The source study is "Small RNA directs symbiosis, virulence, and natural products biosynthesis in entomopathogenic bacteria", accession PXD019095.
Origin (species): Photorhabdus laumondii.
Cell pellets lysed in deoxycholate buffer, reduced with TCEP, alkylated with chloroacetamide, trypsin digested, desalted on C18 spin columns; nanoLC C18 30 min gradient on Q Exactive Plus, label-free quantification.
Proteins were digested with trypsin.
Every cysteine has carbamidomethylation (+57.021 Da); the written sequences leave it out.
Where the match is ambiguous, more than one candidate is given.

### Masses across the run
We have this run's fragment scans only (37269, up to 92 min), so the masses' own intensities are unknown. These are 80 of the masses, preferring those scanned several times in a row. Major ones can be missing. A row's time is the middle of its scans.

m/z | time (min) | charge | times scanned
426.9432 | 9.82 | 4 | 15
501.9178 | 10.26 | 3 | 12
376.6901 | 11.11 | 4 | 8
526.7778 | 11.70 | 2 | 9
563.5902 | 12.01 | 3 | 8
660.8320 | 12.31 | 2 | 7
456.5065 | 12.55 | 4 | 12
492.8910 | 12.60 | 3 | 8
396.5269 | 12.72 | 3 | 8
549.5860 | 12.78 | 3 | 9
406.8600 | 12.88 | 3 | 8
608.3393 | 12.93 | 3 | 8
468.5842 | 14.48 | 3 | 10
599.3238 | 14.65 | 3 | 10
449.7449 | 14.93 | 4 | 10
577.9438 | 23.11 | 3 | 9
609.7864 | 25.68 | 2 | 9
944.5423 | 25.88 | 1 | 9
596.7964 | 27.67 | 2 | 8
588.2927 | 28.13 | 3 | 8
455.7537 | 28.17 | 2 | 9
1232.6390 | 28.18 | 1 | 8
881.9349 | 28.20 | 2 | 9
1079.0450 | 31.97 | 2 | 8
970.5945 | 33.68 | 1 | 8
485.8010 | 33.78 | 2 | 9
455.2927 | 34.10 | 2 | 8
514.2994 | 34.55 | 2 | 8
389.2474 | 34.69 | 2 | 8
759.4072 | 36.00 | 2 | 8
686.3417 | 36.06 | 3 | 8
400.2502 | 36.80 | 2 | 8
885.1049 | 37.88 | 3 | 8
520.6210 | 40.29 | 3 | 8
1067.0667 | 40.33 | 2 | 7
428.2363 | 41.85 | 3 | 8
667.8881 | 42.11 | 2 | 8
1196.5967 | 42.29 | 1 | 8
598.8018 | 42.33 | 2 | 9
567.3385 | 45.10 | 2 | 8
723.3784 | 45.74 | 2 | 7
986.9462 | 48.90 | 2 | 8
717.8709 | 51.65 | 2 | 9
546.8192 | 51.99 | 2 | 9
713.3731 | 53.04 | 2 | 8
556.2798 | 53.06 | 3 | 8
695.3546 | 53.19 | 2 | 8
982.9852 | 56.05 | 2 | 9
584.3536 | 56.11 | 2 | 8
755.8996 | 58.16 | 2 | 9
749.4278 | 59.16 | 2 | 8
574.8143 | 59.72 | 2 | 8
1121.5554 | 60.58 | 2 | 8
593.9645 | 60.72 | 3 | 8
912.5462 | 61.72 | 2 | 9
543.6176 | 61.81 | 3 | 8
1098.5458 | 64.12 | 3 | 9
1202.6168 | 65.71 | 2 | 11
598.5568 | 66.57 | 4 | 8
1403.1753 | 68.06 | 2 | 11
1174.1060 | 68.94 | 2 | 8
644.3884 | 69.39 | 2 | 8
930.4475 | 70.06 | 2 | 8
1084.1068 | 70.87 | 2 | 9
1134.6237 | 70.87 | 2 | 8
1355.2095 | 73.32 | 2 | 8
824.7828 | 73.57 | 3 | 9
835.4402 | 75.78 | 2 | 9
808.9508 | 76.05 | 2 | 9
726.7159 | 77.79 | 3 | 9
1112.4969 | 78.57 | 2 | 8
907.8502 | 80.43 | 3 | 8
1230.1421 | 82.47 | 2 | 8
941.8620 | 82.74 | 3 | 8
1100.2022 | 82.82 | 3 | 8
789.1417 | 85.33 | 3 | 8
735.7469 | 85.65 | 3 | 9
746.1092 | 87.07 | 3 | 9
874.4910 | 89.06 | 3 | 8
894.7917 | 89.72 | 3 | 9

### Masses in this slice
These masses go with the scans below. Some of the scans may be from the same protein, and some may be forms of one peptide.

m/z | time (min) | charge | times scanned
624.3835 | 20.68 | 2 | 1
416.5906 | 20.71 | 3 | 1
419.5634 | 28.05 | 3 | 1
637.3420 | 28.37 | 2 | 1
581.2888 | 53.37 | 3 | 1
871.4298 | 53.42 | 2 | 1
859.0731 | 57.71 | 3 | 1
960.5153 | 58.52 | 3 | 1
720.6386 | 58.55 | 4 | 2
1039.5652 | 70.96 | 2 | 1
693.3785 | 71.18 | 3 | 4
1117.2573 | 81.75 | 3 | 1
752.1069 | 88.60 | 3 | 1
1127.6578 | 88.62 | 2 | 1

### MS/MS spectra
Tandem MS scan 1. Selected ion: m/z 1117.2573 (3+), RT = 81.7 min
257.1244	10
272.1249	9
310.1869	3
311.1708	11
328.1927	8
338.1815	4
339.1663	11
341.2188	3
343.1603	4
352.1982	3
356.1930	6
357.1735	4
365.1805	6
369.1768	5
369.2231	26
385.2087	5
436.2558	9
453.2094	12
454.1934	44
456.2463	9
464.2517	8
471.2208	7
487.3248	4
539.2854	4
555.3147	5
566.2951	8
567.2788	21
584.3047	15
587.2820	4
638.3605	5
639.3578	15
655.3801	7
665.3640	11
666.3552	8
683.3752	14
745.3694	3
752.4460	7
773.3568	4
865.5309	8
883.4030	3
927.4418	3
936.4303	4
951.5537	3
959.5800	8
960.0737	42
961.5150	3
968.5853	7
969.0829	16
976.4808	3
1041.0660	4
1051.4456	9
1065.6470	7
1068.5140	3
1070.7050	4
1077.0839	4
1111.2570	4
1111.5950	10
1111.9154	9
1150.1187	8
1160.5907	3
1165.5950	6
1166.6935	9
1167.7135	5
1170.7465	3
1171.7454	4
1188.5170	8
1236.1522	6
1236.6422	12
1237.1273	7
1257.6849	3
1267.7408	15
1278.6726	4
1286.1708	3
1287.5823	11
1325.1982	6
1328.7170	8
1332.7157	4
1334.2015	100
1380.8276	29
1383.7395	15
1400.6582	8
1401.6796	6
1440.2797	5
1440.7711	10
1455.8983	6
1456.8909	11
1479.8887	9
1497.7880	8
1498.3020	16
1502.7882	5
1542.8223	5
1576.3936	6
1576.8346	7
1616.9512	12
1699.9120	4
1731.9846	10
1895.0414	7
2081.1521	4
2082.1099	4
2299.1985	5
Top candidate: QAGVDLVPVGDFAWYDHVLTTSLLLGNVPPR, firm
Peak annotations: 257.1244 (b3), 272.1249 (GVD internal), 311.1708 (NVP internal), 328.1927 (VDL internal), 338.1815 (b4-H2O), 339.1663 (b4-NH3), 343.1603 (AGVD internal), 352.1982 (y3-NH3), 356.1930 (b4), 369.1768 (PVGD internal), 369.2231 (y3), 385.2087 (GVDL internal), 453.2094 (b5-H2O), 454.1934 (b5-NH3), 471.2208 (b5), 566.2951 (b6-H2O), 567.2788 (b6-NH3), 584.3047 (b6), 587.2820 (PVGDFA internal), 639.3578 (y6), 655.3801 (a7), 665.3640 (b7-H2O), 666.3552 (b7-NH3), 683.3752 (b7), 752.4460 (y7), 865.5309 (y8), 927.4418 (b17-NH3^2), 976.4808 (b18-H2O^2), 1041.0660 (y18^2), 1065.6470 (y10), 1111.2570 (parent-H2O^3), 1111.5950 (parent-NH3^3), 1111.9154 (parent-NH3^3 M+1), 1150.1187 (y20^2), 1166.6935 (y11), 1167.7135 (y11 M+1), 1236.1522 (y22^2), 1236.6422 (y22^2 M+1), 1237.1273 (y22^2 M+2), 1267.7408 (y12), 1325.1982 (y24-H2O^2), 1334.2015 (y24^2), 1380.8276 (y13), 1383.7395 (y25^2), 1440.2797 (y26^2), 1440.7711 (y26^2 M+1), 1479.8887 (y14), 1497.7880 (y27^2), 1498.3020 (y27^2 M+1), 1616.9512 (y15), 1731.9846 (y16), 1895.0414 (y17)

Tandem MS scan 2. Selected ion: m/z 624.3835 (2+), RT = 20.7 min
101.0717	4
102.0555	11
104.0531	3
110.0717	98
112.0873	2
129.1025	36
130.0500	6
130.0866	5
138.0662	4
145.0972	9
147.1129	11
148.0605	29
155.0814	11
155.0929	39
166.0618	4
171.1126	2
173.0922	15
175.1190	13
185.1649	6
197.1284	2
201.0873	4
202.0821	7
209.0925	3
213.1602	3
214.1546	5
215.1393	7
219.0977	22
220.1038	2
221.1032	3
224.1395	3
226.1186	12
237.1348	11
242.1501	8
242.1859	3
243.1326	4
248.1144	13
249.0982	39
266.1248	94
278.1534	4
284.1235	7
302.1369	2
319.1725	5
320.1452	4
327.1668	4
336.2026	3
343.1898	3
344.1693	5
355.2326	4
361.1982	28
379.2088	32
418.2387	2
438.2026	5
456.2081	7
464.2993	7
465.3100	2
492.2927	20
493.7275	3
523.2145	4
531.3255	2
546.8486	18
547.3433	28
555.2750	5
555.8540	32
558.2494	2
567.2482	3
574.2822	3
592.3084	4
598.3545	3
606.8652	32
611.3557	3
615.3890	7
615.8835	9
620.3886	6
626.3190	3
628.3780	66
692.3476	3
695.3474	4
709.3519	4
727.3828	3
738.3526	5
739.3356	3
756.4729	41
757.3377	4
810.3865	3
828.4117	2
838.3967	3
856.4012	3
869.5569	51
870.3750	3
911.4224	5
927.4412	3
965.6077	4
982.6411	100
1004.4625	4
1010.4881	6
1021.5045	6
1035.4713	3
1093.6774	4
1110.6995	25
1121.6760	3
Top candidate: HQLIKPLVGSR, firm
Peak annotations: 101.0717 (imm(Q)), 110.0717 (imm(H)), 112.0873 (imm(R-NH3)), 175.1190 (y1), 185.1649 (LV-CO internal), 213.1602 (LV internal), 214.1546 (QL-CO internal), 242.1501 (QL internal), 242.1859 (IK internal), 248.1144 (b2-H2O), 249.0982 (b2-NH3), 266.1248 (b2), 319.1725 (y3), 355.2326 (QLI internal), 361.1982 (b3-H2O), 379.2088 (b3), 418.2387 (y4), 464.2993 (a4), 465.3100 (a4 M+1), 492.2927 (b4), 531.3255 (y5), 546.8486 (y10-H2O^2), 547.3433 (y10-NH3^2), 555.8540 (y10^2), 611.3557 (y6-NH3), 620.3886 (b5), 628.3780 (y6), 756.4729 (y7), 869.5569 (y8), 965.6077 (y9-NH3), 982.6411 (y9), 1093.6774 (y10-NH3), 1110.6995 (y10)
Likely co-fragmented peptide: ATEPQTEVATAE, charge 2, m/z 623.79; its peaks: 148.0605 (y1), 173.0922 (b2), 219.0977 (y2), 302.1369 (b3), 320.1452 (y3), 757.3377 (b7), 856.4012 (b8), 927.4412 (b9)

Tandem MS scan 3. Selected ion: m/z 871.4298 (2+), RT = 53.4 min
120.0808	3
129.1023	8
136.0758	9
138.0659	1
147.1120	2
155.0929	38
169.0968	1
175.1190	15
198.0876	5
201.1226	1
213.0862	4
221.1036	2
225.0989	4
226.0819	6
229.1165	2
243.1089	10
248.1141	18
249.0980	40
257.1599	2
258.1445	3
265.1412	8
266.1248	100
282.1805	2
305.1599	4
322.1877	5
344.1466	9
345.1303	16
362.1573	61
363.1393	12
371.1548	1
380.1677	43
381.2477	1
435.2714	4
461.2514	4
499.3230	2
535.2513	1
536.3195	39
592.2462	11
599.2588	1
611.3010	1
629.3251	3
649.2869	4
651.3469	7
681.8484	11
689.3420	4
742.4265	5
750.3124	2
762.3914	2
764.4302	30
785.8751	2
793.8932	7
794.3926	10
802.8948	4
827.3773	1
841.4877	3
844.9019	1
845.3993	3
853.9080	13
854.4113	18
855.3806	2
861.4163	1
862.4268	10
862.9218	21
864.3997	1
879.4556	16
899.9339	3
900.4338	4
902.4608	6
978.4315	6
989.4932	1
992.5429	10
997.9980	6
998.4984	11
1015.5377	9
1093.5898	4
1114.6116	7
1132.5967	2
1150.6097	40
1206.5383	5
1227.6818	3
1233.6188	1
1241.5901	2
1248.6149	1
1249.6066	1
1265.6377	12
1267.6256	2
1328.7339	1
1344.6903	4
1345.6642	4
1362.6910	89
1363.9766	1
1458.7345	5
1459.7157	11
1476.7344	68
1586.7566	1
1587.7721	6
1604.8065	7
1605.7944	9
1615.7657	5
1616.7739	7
Top candidate: HQNPDGTIDLDTLFR, firm
Peak annotations: 120.0808 (imm(F)), 175.1190 (y1), 201.1226 (ID-CO internal), 213.0862 (PD internal), 229.1165 (ID internal), 243.1089 (QN internal), 248.1141 (b2-H2O), 249.0980 (b2-NH3), 266.1248 (b2), 305.1599 (y2-NH3), 322.1877 (y2), 344.1466 (DLD internal), 362.1573 (b3-H2O), 363.1393 (b3-NH3), 371.1548 (PDGT internal), 380.1677 (b3), 435.2714 (y3), 536.3195 (y4), 592.2462 (b5), 599.2588 (PDGTID internal), 651.3469 (y5), 681.8484 (y12^2), 750.3124 (b7), 764.4302 (y6), 793.8932 (y14-H2O^2), 794.3926 (y14-NH3^2), 802.8948 (y14^2), 862.4268 (parent-H2O^2), 862.9218 (parent-NH3^2), 879.4556 (y7), 978.4315 (b9), 992.5429 (y8), 1093.5898 (y9), 1132.5967 (y10-H2O), 1150.6097 (y10), 1206.5383 (b11), 1248.6149 (y11-NH3), 1249.6066 (y11-NH3 M+1), 1265.6377 (y11), 1344.6903 (y12-H2O), 1345.6642 (y12-NH3), 1362.6910 (y12), 1458.7345 (y13-H2O), 1459.7157 (y13-NH3), 1476.7344 (y13), 1587.7721 (y14-NH3)

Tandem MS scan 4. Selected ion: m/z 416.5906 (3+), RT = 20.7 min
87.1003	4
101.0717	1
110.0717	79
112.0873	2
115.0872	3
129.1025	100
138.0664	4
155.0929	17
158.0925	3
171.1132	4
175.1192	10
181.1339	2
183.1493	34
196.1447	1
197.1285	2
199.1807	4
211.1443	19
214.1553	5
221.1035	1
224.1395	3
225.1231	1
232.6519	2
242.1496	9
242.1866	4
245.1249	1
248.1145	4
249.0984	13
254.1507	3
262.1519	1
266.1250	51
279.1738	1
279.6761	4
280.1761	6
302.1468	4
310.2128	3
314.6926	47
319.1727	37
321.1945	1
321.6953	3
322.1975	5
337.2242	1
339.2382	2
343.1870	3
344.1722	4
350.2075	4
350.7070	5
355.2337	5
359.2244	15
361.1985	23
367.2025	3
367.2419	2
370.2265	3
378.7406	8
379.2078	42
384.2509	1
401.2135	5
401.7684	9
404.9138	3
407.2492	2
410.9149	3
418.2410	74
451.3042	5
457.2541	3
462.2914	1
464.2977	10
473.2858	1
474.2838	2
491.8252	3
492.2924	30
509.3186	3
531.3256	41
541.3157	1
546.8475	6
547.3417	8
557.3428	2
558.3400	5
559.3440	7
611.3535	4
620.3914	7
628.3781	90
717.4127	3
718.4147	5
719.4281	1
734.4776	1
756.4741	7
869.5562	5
Same neutral mass as scan 2, at another charge and at about the same time. Recurring here: that scan's b5, y1, y3, y4, y5, y6, y7 and y8.
Top candidate: HQLIKPLVGSR, firm
Peak annotations: 101.0717 (imm(Q)), 110.0717 (imm(H)), 112.0873 (imm(R-NH3)), 158.0925 (y1-NH3), 175.1192 (y1), 183.1493 (PL-CO internal), 211.1443 (PL internal), 214.1553 (QL-CO internal), 242.1496 (QL internal), 242.1866 (IK internal), 245.1249 (y2-NH3), 248.1145 (b2-H2O), 249.0984 (b2-NH3), 262.1519 (y2), 266.1250 (b2), 302.1468 (y3-NH3), 310.2128 (PLV internal), 314.6926 (y6^2), 319.1727 (y3), 339.2382 (IKP internal), 350.7070 (b6-NH3^2), 355.2337 (QLI internal), 359.2244 (b6^2), 361.1985 (b3-H2O), 370.2265 (y7-NH3^2), 378.7406 (y7^2), 379.2078 (b3), 401.2135 (y4-NH3), 407.2492 (b7-NH3^2), 410.9149 (parent-NH3^3), 418.2410 (y4), 464.2977 (a4), 474.2838 (b4-H2O), 491.8252 (y9^2), 492.2924 (b4), 531.3256 (y5), 546.8475 (y10-H2O^2), 547.3417 (y10-NH3^2), 611.3535 (y6-NH3), 620.3914 (b5), 628.3781 (y6), 756.4741 (y7), 869.5562 (y8)

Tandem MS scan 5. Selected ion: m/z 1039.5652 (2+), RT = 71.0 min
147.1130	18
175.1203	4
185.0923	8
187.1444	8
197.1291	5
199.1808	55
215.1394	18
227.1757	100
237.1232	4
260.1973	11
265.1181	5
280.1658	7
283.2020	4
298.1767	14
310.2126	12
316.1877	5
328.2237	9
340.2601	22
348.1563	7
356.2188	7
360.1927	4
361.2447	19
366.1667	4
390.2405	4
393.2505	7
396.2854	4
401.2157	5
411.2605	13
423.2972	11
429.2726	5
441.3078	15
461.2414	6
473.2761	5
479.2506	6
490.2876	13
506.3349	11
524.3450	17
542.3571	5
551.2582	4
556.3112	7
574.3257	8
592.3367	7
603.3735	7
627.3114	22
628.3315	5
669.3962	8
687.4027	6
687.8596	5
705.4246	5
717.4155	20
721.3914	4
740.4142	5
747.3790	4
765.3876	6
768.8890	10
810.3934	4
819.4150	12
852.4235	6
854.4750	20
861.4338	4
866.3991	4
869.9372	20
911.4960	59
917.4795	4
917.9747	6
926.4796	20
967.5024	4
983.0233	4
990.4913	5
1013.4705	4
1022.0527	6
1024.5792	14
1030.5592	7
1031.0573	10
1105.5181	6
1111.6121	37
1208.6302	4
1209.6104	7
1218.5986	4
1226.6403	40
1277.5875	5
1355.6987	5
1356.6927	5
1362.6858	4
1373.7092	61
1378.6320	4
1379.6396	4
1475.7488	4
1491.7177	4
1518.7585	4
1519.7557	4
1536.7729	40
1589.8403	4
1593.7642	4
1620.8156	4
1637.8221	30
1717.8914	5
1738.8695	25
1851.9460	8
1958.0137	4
Top candidate: LLLTTYFDSIGHNLETIK, firm
Peak annotations: 147.1130 (y1), 187.1444 (LT-CO internal), 197.1291 (LT-H2O internal), 199.1808 (a2), 215.1394 (LT internal), 227.1757 (b2), 237.1232 (TY-CO internal), 260.1973 (y2), 265.1181 (TY internal), 298.1767 (LTT-H2O internal), 310.2126 (LLT-H2O internal), 316.1877 (LTT internal), 328.2237 (LLT internal), 340.2601 (b3), 348.1563 (TTY-H2O internal), 361.2447 (y3), 366.1667 (TTY internal), 423.2972 (b4-H2O), 429.2726 (LLTT internal), 441.3078 (b4), 479.2506 (LTTY internal), 490.2876 (y4), 524.3450 (b5-H2O), 542.3571 (b5), 556.3112 (y10^2), 603.3735 (y5), 687.4027 (b6-H2O), 705.4246 (b6), 717.4155 (y6), 768.8890 (y13^2), 819.4150 (y14^2), 854.4750 (y7), 869.9372 (y15^2), 911.4960 (y8), 917.4795 (y16-H2O^2), 917.9747 (y16-NH3^2), 926.4796 (y16^2), 983.0233 (y17^2), 1024.5792 (y9), 1030.5592 (parent-H2O^2), 1031.0573 (parent-NH3^2), 1111.6121 (y10), 1208.6302 (y11-H2O), 1209.6104 (y11-NH3), 1226.6403 (y11), 1355.6987 (y12-H2O), 1356.6927 (y12-NH3), 1373.7092 (y12), 1475.7488 (b13), 1518.7585 (y13-H2O), 1519.7557 (y13-NH3), 1536.7729 (y13), 1637.8221 (y14), 1717.8914 (b15), 1738.8695 (y15), 1851.9460 (y16)

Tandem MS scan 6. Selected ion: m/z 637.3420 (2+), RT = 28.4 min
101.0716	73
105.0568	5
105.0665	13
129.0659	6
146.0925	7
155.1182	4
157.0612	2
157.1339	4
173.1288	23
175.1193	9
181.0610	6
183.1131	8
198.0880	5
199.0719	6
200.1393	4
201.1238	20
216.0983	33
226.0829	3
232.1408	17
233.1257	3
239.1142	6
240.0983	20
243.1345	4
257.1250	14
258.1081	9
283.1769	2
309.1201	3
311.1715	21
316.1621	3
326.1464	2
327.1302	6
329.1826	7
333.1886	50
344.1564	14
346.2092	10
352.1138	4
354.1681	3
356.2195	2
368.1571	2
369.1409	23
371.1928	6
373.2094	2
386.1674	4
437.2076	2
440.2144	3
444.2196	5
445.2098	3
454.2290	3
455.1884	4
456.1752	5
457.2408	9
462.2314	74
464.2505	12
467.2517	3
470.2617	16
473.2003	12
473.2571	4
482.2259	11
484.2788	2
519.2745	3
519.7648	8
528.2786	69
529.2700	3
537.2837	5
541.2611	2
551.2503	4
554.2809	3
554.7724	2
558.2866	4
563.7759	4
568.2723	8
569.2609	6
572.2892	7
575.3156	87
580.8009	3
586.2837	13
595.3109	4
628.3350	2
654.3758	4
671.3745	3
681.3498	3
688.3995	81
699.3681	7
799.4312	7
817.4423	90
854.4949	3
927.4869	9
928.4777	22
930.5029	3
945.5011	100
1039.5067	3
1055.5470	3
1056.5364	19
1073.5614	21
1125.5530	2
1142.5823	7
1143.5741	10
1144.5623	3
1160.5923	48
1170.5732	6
Top candidate: ISQQELLETGR, firm
Peak annotations: 101.0716 (imm(Q)), 173.1288 (a2), 175.1193 (y1), 183.1131 (b2-H2O), 198.0880 (SQ-H2O internal), 201.1238 (b2), 216.0983 (SQ internal), 232.1408 (y2), 240.0983 (QE-H2O internal), 243.1345 (EL internal), 257.1250 (QQ internal), 258.1081 (QE internal), 311.1715 (b3-H2O), 316.1621 (y3-NH3), 326.1464 (SQQ-H2O internal), 329.1826 (b3), 333.1886 (y3), 344.1564 (SQQ internal), 356.2195 (ELL internal), 368.1571 (QQE-H2O internal), 371.1928 (QEL internal), 386.1674 (QQE internal), 440.2144 (b4-NH3), 444.2196 (y4-H2O), 445.2098 (y4-NH3), 457.2408 (b4), 462.2314 (y4), 464.2505 (y8-H2O^2), 473.2003 (SQQE internal), 473.2571 (y8^2), 484.2788 (QELL internal), 528.2786 (y9-H2O^2), 537.2837 (y9^2), 558.2866 (y5-NH3), 568.2723 (b5-H2O), 569.2609 (b5-NH3), 572.2892 (y10-NH3^2), 575.3156 (y5), 580.8009 (y10^2), 586.2837 (b5), 628.3350 (parent-H2O^2), 671.3745 (y6-NH3), 688.3995 (y6), 699.3681 (b6), 799.4312 (y7-H2O), 817.4423 (y7), 927.4869 (y8-H2O), 928.4777 (y8-NH3), 945.5011 (y8), 1055.5470 (y9-H2O), 1056.5364 (y9-NH3), 1073.5614 (y9), 1142.5823 (y10-H2O), 1143.5741 (y10-NH3), 1144.5623 (y10-NH3 M+1), 1160.5923 (y10)

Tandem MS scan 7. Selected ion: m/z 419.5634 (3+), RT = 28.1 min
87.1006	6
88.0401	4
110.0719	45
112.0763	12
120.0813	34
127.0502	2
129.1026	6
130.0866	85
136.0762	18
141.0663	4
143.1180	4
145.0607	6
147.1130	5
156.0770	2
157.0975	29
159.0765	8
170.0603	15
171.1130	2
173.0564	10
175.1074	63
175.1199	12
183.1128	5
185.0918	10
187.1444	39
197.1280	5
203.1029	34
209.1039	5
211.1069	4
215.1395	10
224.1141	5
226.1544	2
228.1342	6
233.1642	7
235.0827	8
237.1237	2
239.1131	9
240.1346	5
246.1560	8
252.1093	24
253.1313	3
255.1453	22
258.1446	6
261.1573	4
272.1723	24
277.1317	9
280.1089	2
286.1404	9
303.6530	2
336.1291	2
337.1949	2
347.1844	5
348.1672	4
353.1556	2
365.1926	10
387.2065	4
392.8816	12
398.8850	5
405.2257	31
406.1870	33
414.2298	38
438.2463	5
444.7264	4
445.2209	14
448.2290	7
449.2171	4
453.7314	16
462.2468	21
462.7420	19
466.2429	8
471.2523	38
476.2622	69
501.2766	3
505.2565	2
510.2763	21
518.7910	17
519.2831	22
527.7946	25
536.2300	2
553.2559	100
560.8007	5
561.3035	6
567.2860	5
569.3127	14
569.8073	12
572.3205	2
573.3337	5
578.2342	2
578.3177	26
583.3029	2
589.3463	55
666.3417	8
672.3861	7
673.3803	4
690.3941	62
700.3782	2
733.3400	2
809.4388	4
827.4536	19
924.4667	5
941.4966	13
Top candidate: TTINHTLGFPR, firm
Peak annotations: 110.0719 (imm(H)), 120.0813 (imm(F)), 143.1180 (LG-CO internal), 171.1130 (LG internal), 175.1074 (a2), 175.1199 (y1), 185.0918 (b2-H2O), 187.1444 (TI-CO internal), 197.1280 (TI-H2O internal), 203.1029 (b2), 215.1395 (TI internal), 224.1141 (NH-CO internal), 228.1342 (IN internal), 239.1131 (HT internal), 252.1093 (NH internal), 255.1453 (y2-NH3), 272.1723 (y2), 353.1556 (NHT internal), 365.1926 (INH internal), 405.2257 (y7-H2O^2), 414.2298 (y7^2), 462.2468 (y8-H2O^2), 462.7420 (y8-NH3^2), 466.2429 (TINH internal), 471.2523 (y8^2), 476.2622 (y4), 518.7910 (y9-H2O^2), 519.2831 (y9-NH3^2), 527.7946 (y9^2), 567.2860 (b5), 569.3127 (y10-H2O^2), 569.8073 (y10-NH3^2), 572.3205 (y5-NH3), 578.3177 (y10^2), 589.3463 (y5), 672.3861 (y6-H2O), 673.3803 (y6-H2O M+1), 690.3941 (y6), 809.4388 (y7-H2O), 827.4536 (y7), 924.4667 (y8-NH3), 941.4966 (y8)
Likely co-fragmented peptide: DGLFCAR, charge 2, m/z 419.70; its peaks: 173.0564 (b2), 246.1560 (y2), 286.1404 (b3), 406.1870 (y3), 553.2559 (y4), 666.3417 (y5)

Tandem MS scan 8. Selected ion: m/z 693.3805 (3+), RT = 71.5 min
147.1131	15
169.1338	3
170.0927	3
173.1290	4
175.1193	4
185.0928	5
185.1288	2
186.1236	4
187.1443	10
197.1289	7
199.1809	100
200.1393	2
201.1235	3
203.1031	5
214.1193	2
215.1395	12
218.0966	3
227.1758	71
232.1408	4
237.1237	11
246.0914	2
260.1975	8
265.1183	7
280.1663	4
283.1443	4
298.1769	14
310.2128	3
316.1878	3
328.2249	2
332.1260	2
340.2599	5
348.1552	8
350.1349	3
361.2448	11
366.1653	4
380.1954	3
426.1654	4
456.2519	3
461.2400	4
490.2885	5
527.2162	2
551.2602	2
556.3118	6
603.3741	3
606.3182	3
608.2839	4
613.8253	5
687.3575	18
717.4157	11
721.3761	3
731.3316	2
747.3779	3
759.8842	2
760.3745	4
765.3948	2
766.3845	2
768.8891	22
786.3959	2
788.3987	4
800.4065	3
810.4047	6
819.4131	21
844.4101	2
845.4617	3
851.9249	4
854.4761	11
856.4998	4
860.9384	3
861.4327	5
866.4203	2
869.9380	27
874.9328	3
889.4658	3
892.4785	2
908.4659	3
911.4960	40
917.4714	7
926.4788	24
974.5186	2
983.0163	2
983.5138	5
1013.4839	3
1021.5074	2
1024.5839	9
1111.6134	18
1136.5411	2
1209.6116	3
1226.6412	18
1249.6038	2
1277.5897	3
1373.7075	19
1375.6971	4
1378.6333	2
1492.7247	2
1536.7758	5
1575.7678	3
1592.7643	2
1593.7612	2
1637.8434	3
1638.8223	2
Same neutral mass as scan 5, in a different charge state and at about the same time. The peaks in common include that scan's y11, y12, y13, y13^2, y14^2, y15^2, y16^2 and y17^2.
Top candidate: LLLTTYFDSIGHNLETIK, firm
Peak annotations: 147.1131 (y1), 173.1290 (SI-CO internal), 185.0928 (TT-H2O internal), 187.1443 (LT-CO internal), 197.1289 (LT-H2O internal), 199.1809 (a2), 201.1235 (SI internal), 203.1031 (TT internal), 215.1395 (LT internal), 227.1758 (b2), 237.1237 (TY-CO internal), 260.1975 (y2), 265.1183 (TY internal), 298.1769 (LTT-H2O internal), 310.2128 (LLT-H2O internal), 316.1878 (LTT internal), 328.2249 (LLT internal), 332.1260 (FDS-H2O internal), 340.2599 (b3), 348.1552 (TTY-H2O internal), 350.1349 (FDS internal), 361.2448 (y3), 366.1653 (TTY internal), 426.1654 (YFD internal), 456.2519 (y8^2), 490.2885 (y4), 527.2162 (TYFD internal), 556.3118 (y10^2), 603.3741 (y5), 613.8253 (y11^2), 687.3575 (y12^2), 717.4157 (y6), 759.8842 (y13-H2O^2), 760.3745 (y13-NH3^2), 768.8891 (y13^2), 810.4047 (y14-H2O^2), 819.4131 (y14^2), 854.4761 (y7), 860.9384 (y15-H2O^2), 861.4327 (y15-NH3^2), 869.9380 (y15^2), 911.4960 (y8), 917.4714 (y16-H2O^2), 926.4788 (y16^2), 983.0163 (y17^2), 983.5138 (y17^2 M+1), 1024.5839 (y9), 1111.6134 (y10), 1209.6116 (y11-NH3), 1226.6412 (y11), 1373.7075 (y12), 1536.7758 (y13)

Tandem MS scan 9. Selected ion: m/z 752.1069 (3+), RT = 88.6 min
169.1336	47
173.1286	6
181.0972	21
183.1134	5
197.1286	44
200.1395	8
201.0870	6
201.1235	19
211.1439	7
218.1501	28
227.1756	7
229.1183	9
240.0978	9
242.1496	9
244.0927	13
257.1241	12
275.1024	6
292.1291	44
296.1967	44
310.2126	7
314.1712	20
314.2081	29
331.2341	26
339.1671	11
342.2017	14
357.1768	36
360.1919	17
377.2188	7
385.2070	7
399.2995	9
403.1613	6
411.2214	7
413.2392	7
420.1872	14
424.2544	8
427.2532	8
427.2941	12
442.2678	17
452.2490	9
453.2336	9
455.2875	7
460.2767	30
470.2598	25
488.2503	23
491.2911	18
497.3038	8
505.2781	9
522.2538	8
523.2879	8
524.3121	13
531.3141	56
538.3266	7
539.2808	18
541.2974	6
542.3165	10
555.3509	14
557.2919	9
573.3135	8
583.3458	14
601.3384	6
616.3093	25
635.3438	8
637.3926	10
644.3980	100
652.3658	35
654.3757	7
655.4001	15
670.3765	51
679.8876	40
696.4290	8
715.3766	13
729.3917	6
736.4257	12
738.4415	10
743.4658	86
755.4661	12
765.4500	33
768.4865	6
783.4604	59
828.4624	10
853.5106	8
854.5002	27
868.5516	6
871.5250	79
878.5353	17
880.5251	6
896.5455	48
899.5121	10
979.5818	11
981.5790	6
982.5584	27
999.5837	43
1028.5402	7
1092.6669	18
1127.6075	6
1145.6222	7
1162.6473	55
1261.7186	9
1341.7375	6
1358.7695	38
Top candidate: LSLLQDILPVYQQVLAELAK, firm
Peak annotations: 169.1336 (PV-CO internal), 173.1286 (a2), 183.1134 (b2-H2O), 197.1286 (PV internal), 200.1395 (y2-H2O), 201.0870 (AE internal), 201.1235 (b2), 211.1439 (LP internal), 218.1501 (y2), 227.1756 (LL internal), 229.1183 (DI internal), 242.1496 (LQ internal), 244.0927 (QD internal), 257.1241 (QQ internal), 292.1291 (YQ internal), 296.1967 (b3-H2O), 310.2126 (LPV internal), 314.1712 (LAE internal), 314.2081 (b3), 331.2341 (y3), 342.2017 (DIL internal), 357.1768 (LQD internal), 360.1919 (PVY internal), 385.2070 (AELA internal), 399.2995 (a4), 413.2392 (VLAE internal), 420.1872 (YQQ internal), 427.2532 (LAEL internal), 427.2941 (b4), 442.2678 (y4-H2O), 460.2767 (y4), 470.2598 (LLQD internal), 488.2503 (PVYQ internal), 491.2911 (y9-H2O^2), 531.3141 (y5), 538.3266 (b5-NH3), 555.3509 (b5), 573.3135 (y10-NH3^2), 616.3093 (PVYQQ internal), 644.3980 (y6), 652.3658 (b6-H2O), 670.3765 (b6), 679.8876 (y12^2), 715.3766 (PVYQQV internal), 736.4257 (y13^2), 743.4658 (y7), 755.4661 (a7), 765.4500 (b7-H2O), 783.4604 (b7), 853.5106 (y8-H2O), 854.5002 (y8-NH3), 868.5516 (a8), 871.5250 (y8), 878.5353 (b8-H2O), 896.5455 (b8), 981.5790 (y9-H2O), 982.5584 (y9-NH3), 999.5837 (y9), 1092.6669 (b10), 1145.6222 (y10-NH3), 1162.6473 (y10), 1261.7186 (y11), 1341.7375 (y12-NH3), 1358.7695 (y12)

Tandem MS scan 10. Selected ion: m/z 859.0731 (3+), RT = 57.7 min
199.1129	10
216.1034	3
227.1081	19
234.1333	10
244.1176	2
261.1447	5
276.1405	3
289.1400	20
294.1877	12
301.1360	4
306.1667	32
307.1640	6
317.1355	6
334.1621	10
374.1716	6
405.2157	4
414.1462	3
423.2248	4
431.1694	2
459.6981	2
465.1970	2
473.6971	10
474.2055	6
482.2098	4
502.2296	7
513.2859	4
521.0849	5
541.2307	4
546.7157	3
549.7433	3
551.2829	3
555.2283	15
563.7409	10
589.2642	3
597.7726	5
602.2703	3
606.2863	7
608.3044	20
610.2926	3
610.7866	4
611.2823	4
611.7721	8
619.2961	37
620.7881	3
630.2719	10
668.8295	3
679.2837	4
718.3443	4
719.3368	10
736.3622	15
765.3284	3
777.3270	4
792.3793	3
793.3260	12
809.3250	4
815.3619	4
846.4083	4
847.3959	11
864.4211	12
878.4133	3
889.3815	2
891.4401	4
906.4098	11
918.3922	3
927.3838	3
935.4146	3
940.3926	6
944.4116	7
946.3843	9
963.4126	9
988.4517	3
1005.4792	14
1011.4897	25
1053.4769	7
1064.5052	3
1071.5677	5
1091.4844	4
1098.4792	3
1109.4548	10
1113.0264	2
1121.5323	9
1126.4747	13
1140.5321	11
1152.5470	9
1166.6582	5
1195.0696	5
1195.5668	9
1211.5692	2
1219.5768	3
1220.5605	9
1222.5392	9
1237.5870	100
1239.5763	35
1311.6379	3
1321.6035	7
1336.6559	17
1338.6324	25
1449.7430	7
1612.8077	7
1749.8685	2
Top candidate: WFNTNYHYIVPEFQQGQEFK, firm
Peak annotations: 374.1716 (PEF internal), 405.2157 (y3-H2O), 423.2248 (y3), 431.1694 (b3-NH3), 473.6971 (b7-NH3^2), 474.2055 (b7-NH3^2 M+1), 482.2098 (b7^2), 502.2296 (PEFQ internal), 513.2859 (HYIV internal), 551.2829 (y4), 555.2283 (b8-NH3^2), 563.7409 (b8^2), 608.3044 (y5), 610.2926 (y10-H2O^2), 610.7866 (y10-NH3^2), 611.2823 (b9-H2O^2), 611.7721 (b9-NH3^2), 619.2961 (y10^2), 668.8295 (y11^2), 718.3443 (b11^2), 719.3368 (y6-NH3), 736.3622 (y6), 809.3250 (b6-NH3), 846.4083 (y7-H2O), 847.3959 (y7-NH3), 864.4211 (y7), 935.4146 (a7), 946.3843 (b7-NH3), 963.4126 (b7), 1005.4792 (y16-NH3^2), 1011.4897 (y8), 1064.5052 (y17^2), 1098.4792 (a8), 1109.4548 (b8-NH3), 1113.0264 (y18-NH3^2), 1121.5323 (y18^2), 1126.4747 (b8), 1140.5321 (y9), 1195.0696 (y19^2), 1195.5668 (y19^2 M+1), 1219.5768 (y10-H2O), 1220.5605 (y10-NH3), 1222.5392 (b9-NH3), 1237.5870 (y10), 1321.6035 (b10-NH3), 1336.6559 (y11), 1338.6324 (b10), 1449.7430 (y12), 1612.8077 (y13), 1749.8685 (y14)

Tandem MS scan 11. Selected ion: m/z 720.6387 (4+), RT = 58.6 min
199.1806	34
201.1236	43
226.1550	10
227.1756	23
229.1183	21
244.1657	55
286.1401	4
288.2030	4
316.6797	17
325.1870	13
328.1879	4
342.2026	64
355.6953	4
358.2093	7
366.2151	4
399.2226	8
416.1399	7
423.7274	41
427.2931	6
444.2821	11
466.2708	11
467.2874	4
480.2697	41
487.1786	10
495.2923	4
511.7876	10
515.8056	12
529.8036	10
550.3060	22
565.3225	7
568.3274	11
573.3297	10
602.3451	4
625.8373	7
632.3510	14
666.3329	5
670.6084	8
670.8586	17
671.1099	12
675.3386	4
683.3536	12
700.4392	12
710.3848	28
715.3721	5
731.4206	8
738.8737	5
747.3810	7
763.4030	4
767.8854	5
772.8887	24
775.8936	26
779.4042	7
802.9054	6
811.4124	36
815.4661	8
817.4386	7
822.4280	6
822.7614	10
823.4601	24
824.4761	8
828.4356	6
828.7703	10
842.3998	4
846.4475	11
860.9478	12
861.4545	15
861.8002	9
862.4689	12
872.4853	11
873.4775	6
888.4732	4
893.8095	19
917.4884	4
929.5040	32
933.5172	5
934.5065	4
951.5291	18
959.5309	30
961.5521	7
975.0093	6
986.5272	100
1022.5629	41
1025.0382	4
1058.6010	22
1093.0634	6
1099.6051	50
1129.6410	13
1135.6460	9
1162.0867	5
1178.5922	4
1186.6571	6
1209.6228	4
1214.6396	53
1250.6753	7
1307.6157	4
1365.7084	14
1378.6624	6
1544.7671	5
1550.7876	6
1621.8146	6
Top candidate: SLPVQGLHVDLVAGQDDIAQLHESLPK, firm
Peak annotations: 201.1236 (b2), 226.1550 (y2-H2O), 244.1657 (y2), 325.1870 (PVQ internal), 328.1879 (VDL internal), 355.6953 (y6^2), 399.2226 (DLVA internal), 416.1399 (GQDD internal), 444.2821 (y4), 466.2708 (b9^2), 495.2923 (PVQGL internal), 511.7876 (y9^2), 568.3274 (y10^2), 573.3297 (y5), 625.8373 (y11^2), 632.3510 (PVQGLH internal), 670.6084 (y25^4), 670.8586 (y25^4 M+1), 671.1099 (y25^4 M+2), 683.3536 (y12^2), 710.3848 (y6), 738.8737 (y13-NH3^2), 747.3810 (y13^2), 775.8936 (y14^2), 802.9054 (y15-NH3^2), 811.4124 (y15^2), 823.4601 (y7), 824.4761 (y7 M+1), 828.4356 (y23^3), 828.7703 (y23^3 M+1), 860.9478 (y16^2), 861.4545 (y24^3), 861.8002 (y24^3 M+1), 893.8095 (y25^3), 917.4884 (y17^2), 933.5172 (y8-H2O), 934.5065 (y8-NH3), 951.5291 (y8), 975.0093 (y18^2), 1022.5629 (y9), 1093.0634 (y20^2), 1135.6460 (y10), 1209.6228 (b23-H2O^2), 1250.6753 (y11), 1365.7084 (y12), 1550.7876 (y14), 1621.8146 (y15)

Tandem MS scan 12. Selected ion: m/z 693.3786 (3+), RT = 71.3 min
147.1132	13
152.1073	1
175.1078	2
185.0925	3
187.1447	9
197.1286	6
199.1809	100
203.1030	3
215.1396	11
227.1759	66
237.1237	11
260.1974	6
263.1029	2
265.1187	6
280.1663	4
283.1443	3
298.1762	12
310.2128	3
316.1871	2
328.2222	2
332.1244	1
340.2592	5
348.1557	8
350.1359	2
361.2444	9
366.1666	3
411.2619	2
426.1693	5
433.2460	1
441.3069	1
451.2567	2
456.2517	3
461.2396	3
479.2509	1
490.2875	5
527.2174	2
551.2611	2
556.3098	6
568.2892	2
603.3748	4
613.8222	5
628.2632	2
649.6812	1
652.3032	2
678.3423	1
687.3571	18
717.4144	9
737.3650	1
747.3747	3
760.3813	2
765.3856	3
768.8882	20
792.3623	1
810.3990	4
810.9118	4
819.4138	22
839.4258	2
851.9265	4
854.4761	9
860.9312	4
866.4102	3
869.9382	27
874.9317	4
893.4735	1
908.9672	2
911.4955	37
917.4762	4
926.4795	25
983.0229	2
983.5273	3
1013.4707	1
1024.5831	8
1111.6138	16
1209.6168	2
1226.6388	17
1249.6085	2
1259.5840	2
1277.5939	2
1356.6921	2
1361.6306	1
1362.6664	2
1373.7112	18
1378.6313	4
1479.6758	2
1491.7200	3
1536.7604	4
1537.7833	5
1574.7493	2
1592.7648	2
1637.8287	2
The same neutral mass as scan 5, at another charge and at about the same time. The peaks in common include that scan's y12, y13, y13^2, y14, y14^2, y15^2, y16^2 and y17^2.
Top candidate: LLLTTYFDSIGHNLETIK, firm
Peak annotations: 147.1132 (y1), 175.1078 (TT-CO internal), 185.0925 (TT-H2O internal), 187.1447 (LT-CO internal), 197.1286 (LT-H2O internal), 199.1809 (a2), 203.1030 (TT internal), 215.1396 (LT internal), 227.1759 (b2), 237.1237 (TY-CO internal), 260.1974 (y2), 263.1029 (FD internal), 265.1187 (TY internal), 298.1762 (LTT-H2O internal), 310.2128 (LLT-H2O internal), 316.1871 (LTT internal), 328.2222 (LLT internal), 332.1244 (FDS-H2O internal), 340.2592 (b3), 348.1557 (TTY-H2O internal), 350.1359 (FDS internal), 361.2444 (y3), 366.1666 (TTY internal), 426.1693 (YFD internal), 441.3069 (b4), 456.2517 (y8^2), 479.2509 (LTTY internal), 490.2875 (y4), 527.2174 (TYFD internal), 556.3098 (y10^2), 603.3748 (y5), 613.8222 (y11^2), 687.3571 (y12^2), 717.4144 (y6), 760.3813 (y13-NH3^2), 768.8882 (y13^2), 819.4138 (y14^2), 854.4761 (y7), 860.9312 (y15-H2O^2), 869.9382 (y15^2), 911.4955 (y8), 917.4762 (y16-H2O^2), 926.4795 (y16^2), 983.0229 (y17^2), 983.5273 (y17^2 M+1), 1024.5831 (y9), 1111.6138 (y10), 1209.6168 (y11-NH3), 1226.6388 (y11), 1356.6921 (y12-NH3), 1373.7112 (y12), 1536.7604 (y13), 1537.7833 (y13 M+1), 1637.8287 (y14)

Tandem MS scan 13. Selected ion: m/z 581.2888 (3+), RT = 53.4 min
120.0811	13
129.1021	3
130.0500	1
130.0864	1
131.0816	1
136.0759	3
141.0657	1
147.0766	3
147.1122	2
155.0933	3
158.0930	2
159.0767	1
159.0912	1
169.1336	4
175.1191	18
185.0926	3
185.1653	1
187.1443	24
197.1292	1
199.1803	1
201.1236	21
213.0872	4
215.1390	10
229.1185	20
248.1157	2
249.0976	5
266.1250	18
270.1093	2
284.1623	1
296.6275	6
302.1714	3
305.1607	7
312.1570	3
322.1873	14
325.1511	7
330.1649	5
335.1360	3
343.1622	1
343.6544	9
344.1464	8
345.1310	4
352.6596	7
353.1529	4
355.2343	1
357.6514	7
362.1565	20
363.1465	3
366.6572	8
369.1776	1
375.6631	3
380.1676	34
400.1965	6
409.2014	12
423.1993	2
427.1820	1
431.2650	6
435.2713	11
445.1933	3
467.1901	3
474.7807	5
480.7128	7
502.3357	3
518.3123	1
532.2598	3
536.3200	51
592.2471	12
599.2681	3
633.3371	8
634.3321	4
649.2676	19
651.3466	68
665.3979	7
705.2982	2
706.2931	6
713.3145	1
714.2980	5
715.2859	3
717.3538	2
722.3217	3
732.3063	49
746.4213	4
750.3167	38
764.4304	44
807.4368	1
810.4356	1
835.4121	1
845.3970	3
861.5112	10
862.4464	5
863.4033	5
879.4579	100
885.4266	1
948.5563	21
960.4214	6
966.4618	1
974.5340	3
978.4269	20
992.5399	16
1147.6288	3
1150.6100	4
The same neutral mass as scan 3, at another charge and at about the same time. The peaks in common include that scan's y2, y3, y4, y5, y6, y7, y8 and y10.
Top candidate: HQNPDGTIDLDTLFR, firm
Peak annotations: 120.0811 (imm(F)), 131.0816 (GT-CO internal), 141.0657 (GT-H2O internal), 158.0930 (y1-NH3), 159.0767 (GT internal), 175.1191 (y1), 185.0926 (PD-CO internal), 187.1443 (TI-CO internal), 197.1292 (TI-H2O internal), 201.1236 (ID-CO internal), 213.0872 (PD internal), 215.1390 (TI internal), 229.1185 (ID internal), 248.1157 (b2-H2O), 249.0976 (b2-NH3), 266.1250 (b2), 270.1093 (PDG internal), 296.6275 (b5^2), 305.1607 (y2-NH3), 312.1570 (TID-H2O internal), 322.1873 (y2), 330.1649 (TID internal), 344.1464 (DLD internal), 362.1565 (b3-H2O), 366.6572 (b7-H2O^2), 375.6631 (b7^2), 380.1676 (b3), 423.1993 (b8-H2O^2), 435.2713 (y3), 445.1933 (DLDT internal), 480.7128 (b9-H2O^2), 518.3123 (y4-H2O), 536.3200 (y4), 592.2471 (b5), 599.2681 (PDGTID internal), 649.2676 (b6), 651.3466 (y5), 722.3217 (a7), 732.3063 (b7-H2O), 746.4213 (y6-H2O), 750.3167 (b7), 764.4304 (y6), 835.4121 (a8), 845.3970 (b8-H2O), 863.4033 (b8), 879.4579 (y7), 960.4214 (b9-H2O), 974.5340 (y8-H2O), 978.4269 (b9), 992.5399 (y8), 1150.6100 (y10)

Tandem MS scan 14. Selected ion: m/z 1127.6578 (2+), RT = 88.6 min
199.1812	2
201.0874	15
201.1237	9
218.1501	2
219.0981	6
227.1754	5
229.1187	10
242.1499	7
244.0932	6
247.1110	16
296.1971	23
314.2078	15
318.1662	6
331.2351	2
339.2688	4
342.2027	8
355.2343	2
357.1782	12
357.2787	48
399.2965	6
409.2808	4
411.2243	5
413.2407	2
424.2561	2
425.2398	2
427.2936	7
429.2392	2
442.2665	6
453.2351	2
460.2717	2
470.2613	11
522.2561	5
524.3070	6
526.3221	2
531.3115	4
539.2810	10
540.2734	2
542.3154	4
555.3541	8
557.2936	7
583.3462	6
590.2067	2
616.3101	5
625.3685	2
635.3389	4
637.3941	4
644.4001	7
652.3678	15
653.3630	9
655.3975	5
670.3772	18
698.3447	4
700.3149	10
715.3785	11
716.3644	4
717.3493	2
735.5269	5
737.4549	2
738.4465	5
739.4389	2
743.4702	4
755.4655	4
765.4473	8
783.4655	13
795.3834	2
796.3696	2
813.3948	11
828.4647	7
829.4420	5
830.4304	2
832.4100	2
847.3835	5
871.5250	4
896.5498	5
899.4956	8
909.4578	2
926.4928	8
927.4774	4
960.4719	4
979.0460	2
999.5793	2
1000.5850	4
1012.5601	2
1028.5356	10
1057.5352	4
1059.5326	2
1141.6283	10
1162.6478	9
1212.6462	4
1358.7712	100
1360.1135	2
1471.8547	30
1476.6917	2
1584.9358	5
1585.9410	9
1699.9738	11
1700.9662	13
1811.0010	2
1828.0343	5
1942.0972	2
Same neutral mass as scan 9, in a different charge state and at about the same time. Recurring here: scan 9's y4, y5, y6, y7, y8, y9, y10 and y12.
Top candidate: LSLLQDILPVYQQVLAELAK, firm
Peak annotations: 199.1812 (LL-CO internal), 201.0874 (AE internal), 201.1237 (b2), 218.1501 (y2), 227.1754 (LL internal), 229.1187 (DI internal), 242.1499 (LQ internal), 244.0932 (QD internal), 296.1971 (b3-H2O), 314.2078 (b3), 331.2351 (y3), 342.2027 (DIL internal), 355.2343 (LLQ internal), 357.1782 (LQD internal), 399.2965 (a4), 409.2808 (b4-H2O), 413.2407 (VLAE internal), 427.2936 (b4), 442.2665 (y4-H2O), 460.2717 (y4), 470.2613 (LLQD internal), 531.3115 (y5), 555.3541 (b5), 616.3101 (PVYQQ internal), 644.4001 (y6), 652.3678 (b6-H2O), 653.3630 (b6-H2O M+1), 670.3772 (b6), 715.3785 (PVYQQV internal), 743.4702 (y7), 755.4655 (a7), 765.4473 (b7-H2O), 783.4655 (b7), 871.5250 (y8), 896.5498 (b8), 999.5793 (y9), 1162.6478 (y10), 1358.7712 (y12), 1471.8547 (y13), 1584.9358 (y14), 1585.9410 (y14 M+1), 1699.9738 (y15), 1700.9662 (y15 M+1), 1811.0010 (y16-NH3), 1828.0343 (y16)

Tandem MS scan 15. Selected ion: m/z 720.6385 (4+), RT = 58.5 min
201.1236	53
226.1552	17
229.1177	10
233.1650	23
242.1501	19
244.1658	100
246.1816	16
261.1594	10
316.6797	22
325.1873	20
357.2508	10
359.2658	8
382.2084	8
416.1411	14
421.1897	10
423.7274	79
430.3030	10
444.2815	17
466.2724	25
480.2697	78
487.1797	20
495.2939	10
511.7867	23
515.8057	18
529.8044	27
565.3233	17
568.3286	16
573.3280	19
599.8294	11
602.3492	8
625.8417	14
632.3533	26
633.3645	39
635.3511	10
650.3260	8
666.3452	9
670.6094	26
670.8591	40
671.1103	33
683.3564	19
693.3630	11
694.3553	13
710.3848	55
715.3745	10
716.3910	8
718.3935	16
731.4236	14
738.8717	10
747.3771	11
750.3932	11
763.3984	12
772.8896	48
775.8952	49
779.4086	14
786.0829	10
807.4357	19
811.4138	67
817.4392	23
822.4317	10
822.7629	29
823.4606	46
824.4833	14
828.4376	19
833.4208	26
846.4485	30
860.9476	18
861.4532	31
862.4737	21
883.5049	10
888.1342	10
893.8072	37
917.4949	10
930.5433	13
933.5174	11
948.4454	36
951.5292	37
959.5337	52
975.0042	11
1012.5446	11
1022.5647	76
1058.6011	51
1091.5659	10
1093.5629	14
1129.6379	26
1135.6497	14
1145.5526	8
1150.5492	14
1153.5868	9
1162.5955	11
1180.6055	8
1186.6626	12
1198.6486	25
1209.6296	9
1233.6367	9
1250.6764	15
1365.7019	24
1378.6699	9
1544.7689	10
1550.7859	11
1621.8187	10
Same precursor as scan 11 and at about the same time. Recurring here: scan 11's y15^2, y16^2, y17^2, y18^2, y23^3, y24^3, y25^3 and y25^4.
Top candidate: SLPVQGLHVDLVAGQDDIAQLHESLPK, firm
Peak annotations: 201.1236 (b2), 226.1552 (y2-H2O), 229.1177 (DL internal), 242.1501 (QL internal), 244.1658 (y2), 325.1873 (PVQ internal), 357.2508 (y3), 382.2084 (PVQG internal), 416.1411 (GQDD internal), 444.2815 (y4), 466.2724 (b9^2), 495.2939 (PVQGL internal), 511.7867 (y9^2), 568.3286 (y10^2), 573.3280 (y5), 625.8417 (y11^2), 632.3533 (PVQGLH internal), 670.6094 (y25^4), 670.8591 (y25^4 M+1), 671.1103 (y25^4 M+2), 683.3564 (y12^2), 693.3630 (y6-NH3), 710.3848 (y6), 738.8717 (y13-NH3^2), 775.8952 (y14^2), 811.4138 (y15^2), 823.4606 (y7), 828.4376 (y23^3), 860.9476 (y16^2), 861.4532 (y24^3), 893.8072 (y25^3), 917.4949 (y17^2), 933.5174 (y8-H2O), 951.5292 (y8), 975.0042 (y18^2), 1022.5647 (y9), 1135.6497 (y10), 1209.6296 (b23-H2O^2), 1250.6764 (y11), 1365.7019 (y12), 1550.7859 (y14), 1621.8187 (y15)

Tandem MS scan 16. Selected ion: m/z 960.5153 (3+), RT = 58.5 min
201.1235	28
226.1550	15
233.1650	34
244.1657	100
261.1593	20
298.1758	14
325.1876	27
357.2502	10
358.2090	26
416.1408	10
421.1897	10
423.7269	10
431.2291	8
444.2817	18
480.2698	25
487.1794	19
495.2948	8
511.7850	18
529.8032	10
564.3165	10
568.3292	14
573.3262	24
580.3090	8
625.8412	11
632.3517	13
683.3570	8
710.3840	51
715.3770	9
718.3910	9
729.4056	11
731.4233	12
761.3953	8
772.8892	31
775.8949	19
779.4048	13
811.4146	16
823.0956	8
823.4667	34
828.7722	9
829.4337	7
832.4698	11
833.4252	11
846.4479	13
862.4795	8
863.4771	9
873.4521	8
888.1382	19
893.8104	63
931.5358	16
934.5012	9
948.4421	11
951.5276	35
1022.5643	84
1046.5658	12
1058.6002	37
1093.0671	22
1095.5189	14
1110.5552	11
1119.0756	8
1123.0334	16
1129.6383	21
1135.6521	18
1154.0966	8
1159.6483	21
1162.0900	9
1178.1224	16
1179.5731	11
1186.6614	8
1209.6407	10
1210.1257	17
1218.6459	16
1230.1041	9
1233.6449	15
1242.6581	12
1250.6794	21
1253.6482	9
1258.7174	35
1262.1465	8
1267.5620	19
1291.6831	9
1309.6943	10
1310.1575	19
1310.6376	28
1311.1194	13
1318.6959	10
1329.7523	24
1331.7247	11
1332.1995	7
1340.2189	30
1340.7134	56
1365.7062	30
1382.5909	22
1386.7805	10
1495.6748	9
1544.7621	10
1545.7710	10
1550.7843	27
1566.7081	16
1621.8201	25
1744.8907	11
The same neutral mass as scan 15, at another charge and at about the same time. Recurring here: that scan's y11^2, y12, y12^2, y14, y14^2, y15, y15^2 and y25^3.
Top candidate: SLPVQGLHVDLVAGQDDIAQLHESLPK, firm
Peak annotations: 201.1235 (b2), 226.1550 (y2-H2O), 244.1657 (y2), 298.1758 (b3), 325.1876 (PVQ internal), 357.2502 (y3), 416.1408 (GQDD internal), 444.2817 (y4), 495.2948 (PVQGL internal), 511.7850 (y9^2), 564.3165 (b6-H2O), 568.3292 (y10^2), 573.3262 (y5), 625.8412 (y11^2), 632.3517 (PVQGLH internal), 683.3570 (y12^2), 710.3840 (y6), 775.8949 (y14^2), 811.4146 (y15^2), 823.4667 (y7), 832.4698 (b8), 893.8104 (y25^3), 931.5358 (b9), 934.5012 (y8-NH3), 951.5276 (y8), 1022.5643 (y9), 1046.5658 (b10), 1093.0671 (y20^2), 1135.6521 (y10), 1159.6483 (b11), 1178.1224 (y22^2), 1210.1257 (b23-NH3^2), 1233.6449 (y11-NH3), 1250.6794 (y11), 1258.7174 (b12), 1262.1465 (b24^2), 1291.6831 (y24^2), 1309.6943 (b25-H2O^2), 1318.6959 (b25^2), 1329.7523 (b13), 1340.2189 (y25^2), 1340.7134 (y25^2 M+1), 1365.7062 (y12), 1386.7805 (b14), 1550.7843 (y14), 1621.8201 (y15), 1744.8907 (b17)
Likely co-fragmented peptide: LFCTLGGNIHTVAIDGDFDDCQALVK, charge 3, m/z 960.46; its peaks: 261.1593 (b2), 421.1897 (b3), 718.3910 (y6), 833.4252 (y7), 948.4421 (y8), 1095.5189 (y9), 1267.5620 (y11), 1382.5909 (y12), 1495.6748 (y13), 1566.7081 (y14)

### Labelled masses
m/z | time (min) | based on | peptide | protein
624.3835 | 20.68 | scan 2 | HQLIKPLVGSR | metE
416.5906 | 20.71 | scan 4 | HQLIKPLVGSR | metE
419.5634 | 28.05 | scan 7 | TTINHTLGFPR | metE
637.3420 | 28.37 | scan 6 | ISQQELLETGR | metE
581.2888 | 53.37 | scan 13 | HQNPDGTIDLDTLFR | metE
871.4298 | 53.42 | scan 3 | HQNPDGTIDLDTLFR | metE
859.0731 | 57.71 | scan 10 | WFNTNYHYIVPEFQQGQEFK | metE
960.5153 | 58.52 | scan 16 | SLPVQGLHVDLVAGQDDIAQLHESLPK | metE
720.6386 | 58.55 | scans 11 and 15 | SLPVQGLHVDLVAGQDDIAQLHESLPK | metE
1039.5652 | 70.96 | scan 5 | LLLTTYFDSIGHNLETIK | metE
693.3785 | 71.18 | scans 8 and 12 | LLLTTYFDSIGHNLETIK | metE
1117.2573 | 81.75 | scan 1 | QAGVDLVPVGDFAWYDHVLTTSLLLGNVPPR | metE
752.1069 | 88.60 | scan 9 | LSLLQDILPVYQQVLAELAK | metE
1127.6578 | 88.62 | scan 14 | LSLLQDILPVYQQVLAELAK | metE

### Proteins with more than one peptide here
- Scans 1, 2, 3, 4, 5, 6, 7, 8, 9, 10, 11, 12, 13, 14, 15 and 16: 9 peptides of 5-methyltetrahydropteroyltriglutamate--homocysteine methyltransferase (metE, Q7MZ74). These scans cover residues 2-12, 31-41, 53-98, 118-137, 181-200, 238-282 and 305-315 of its 758 residues.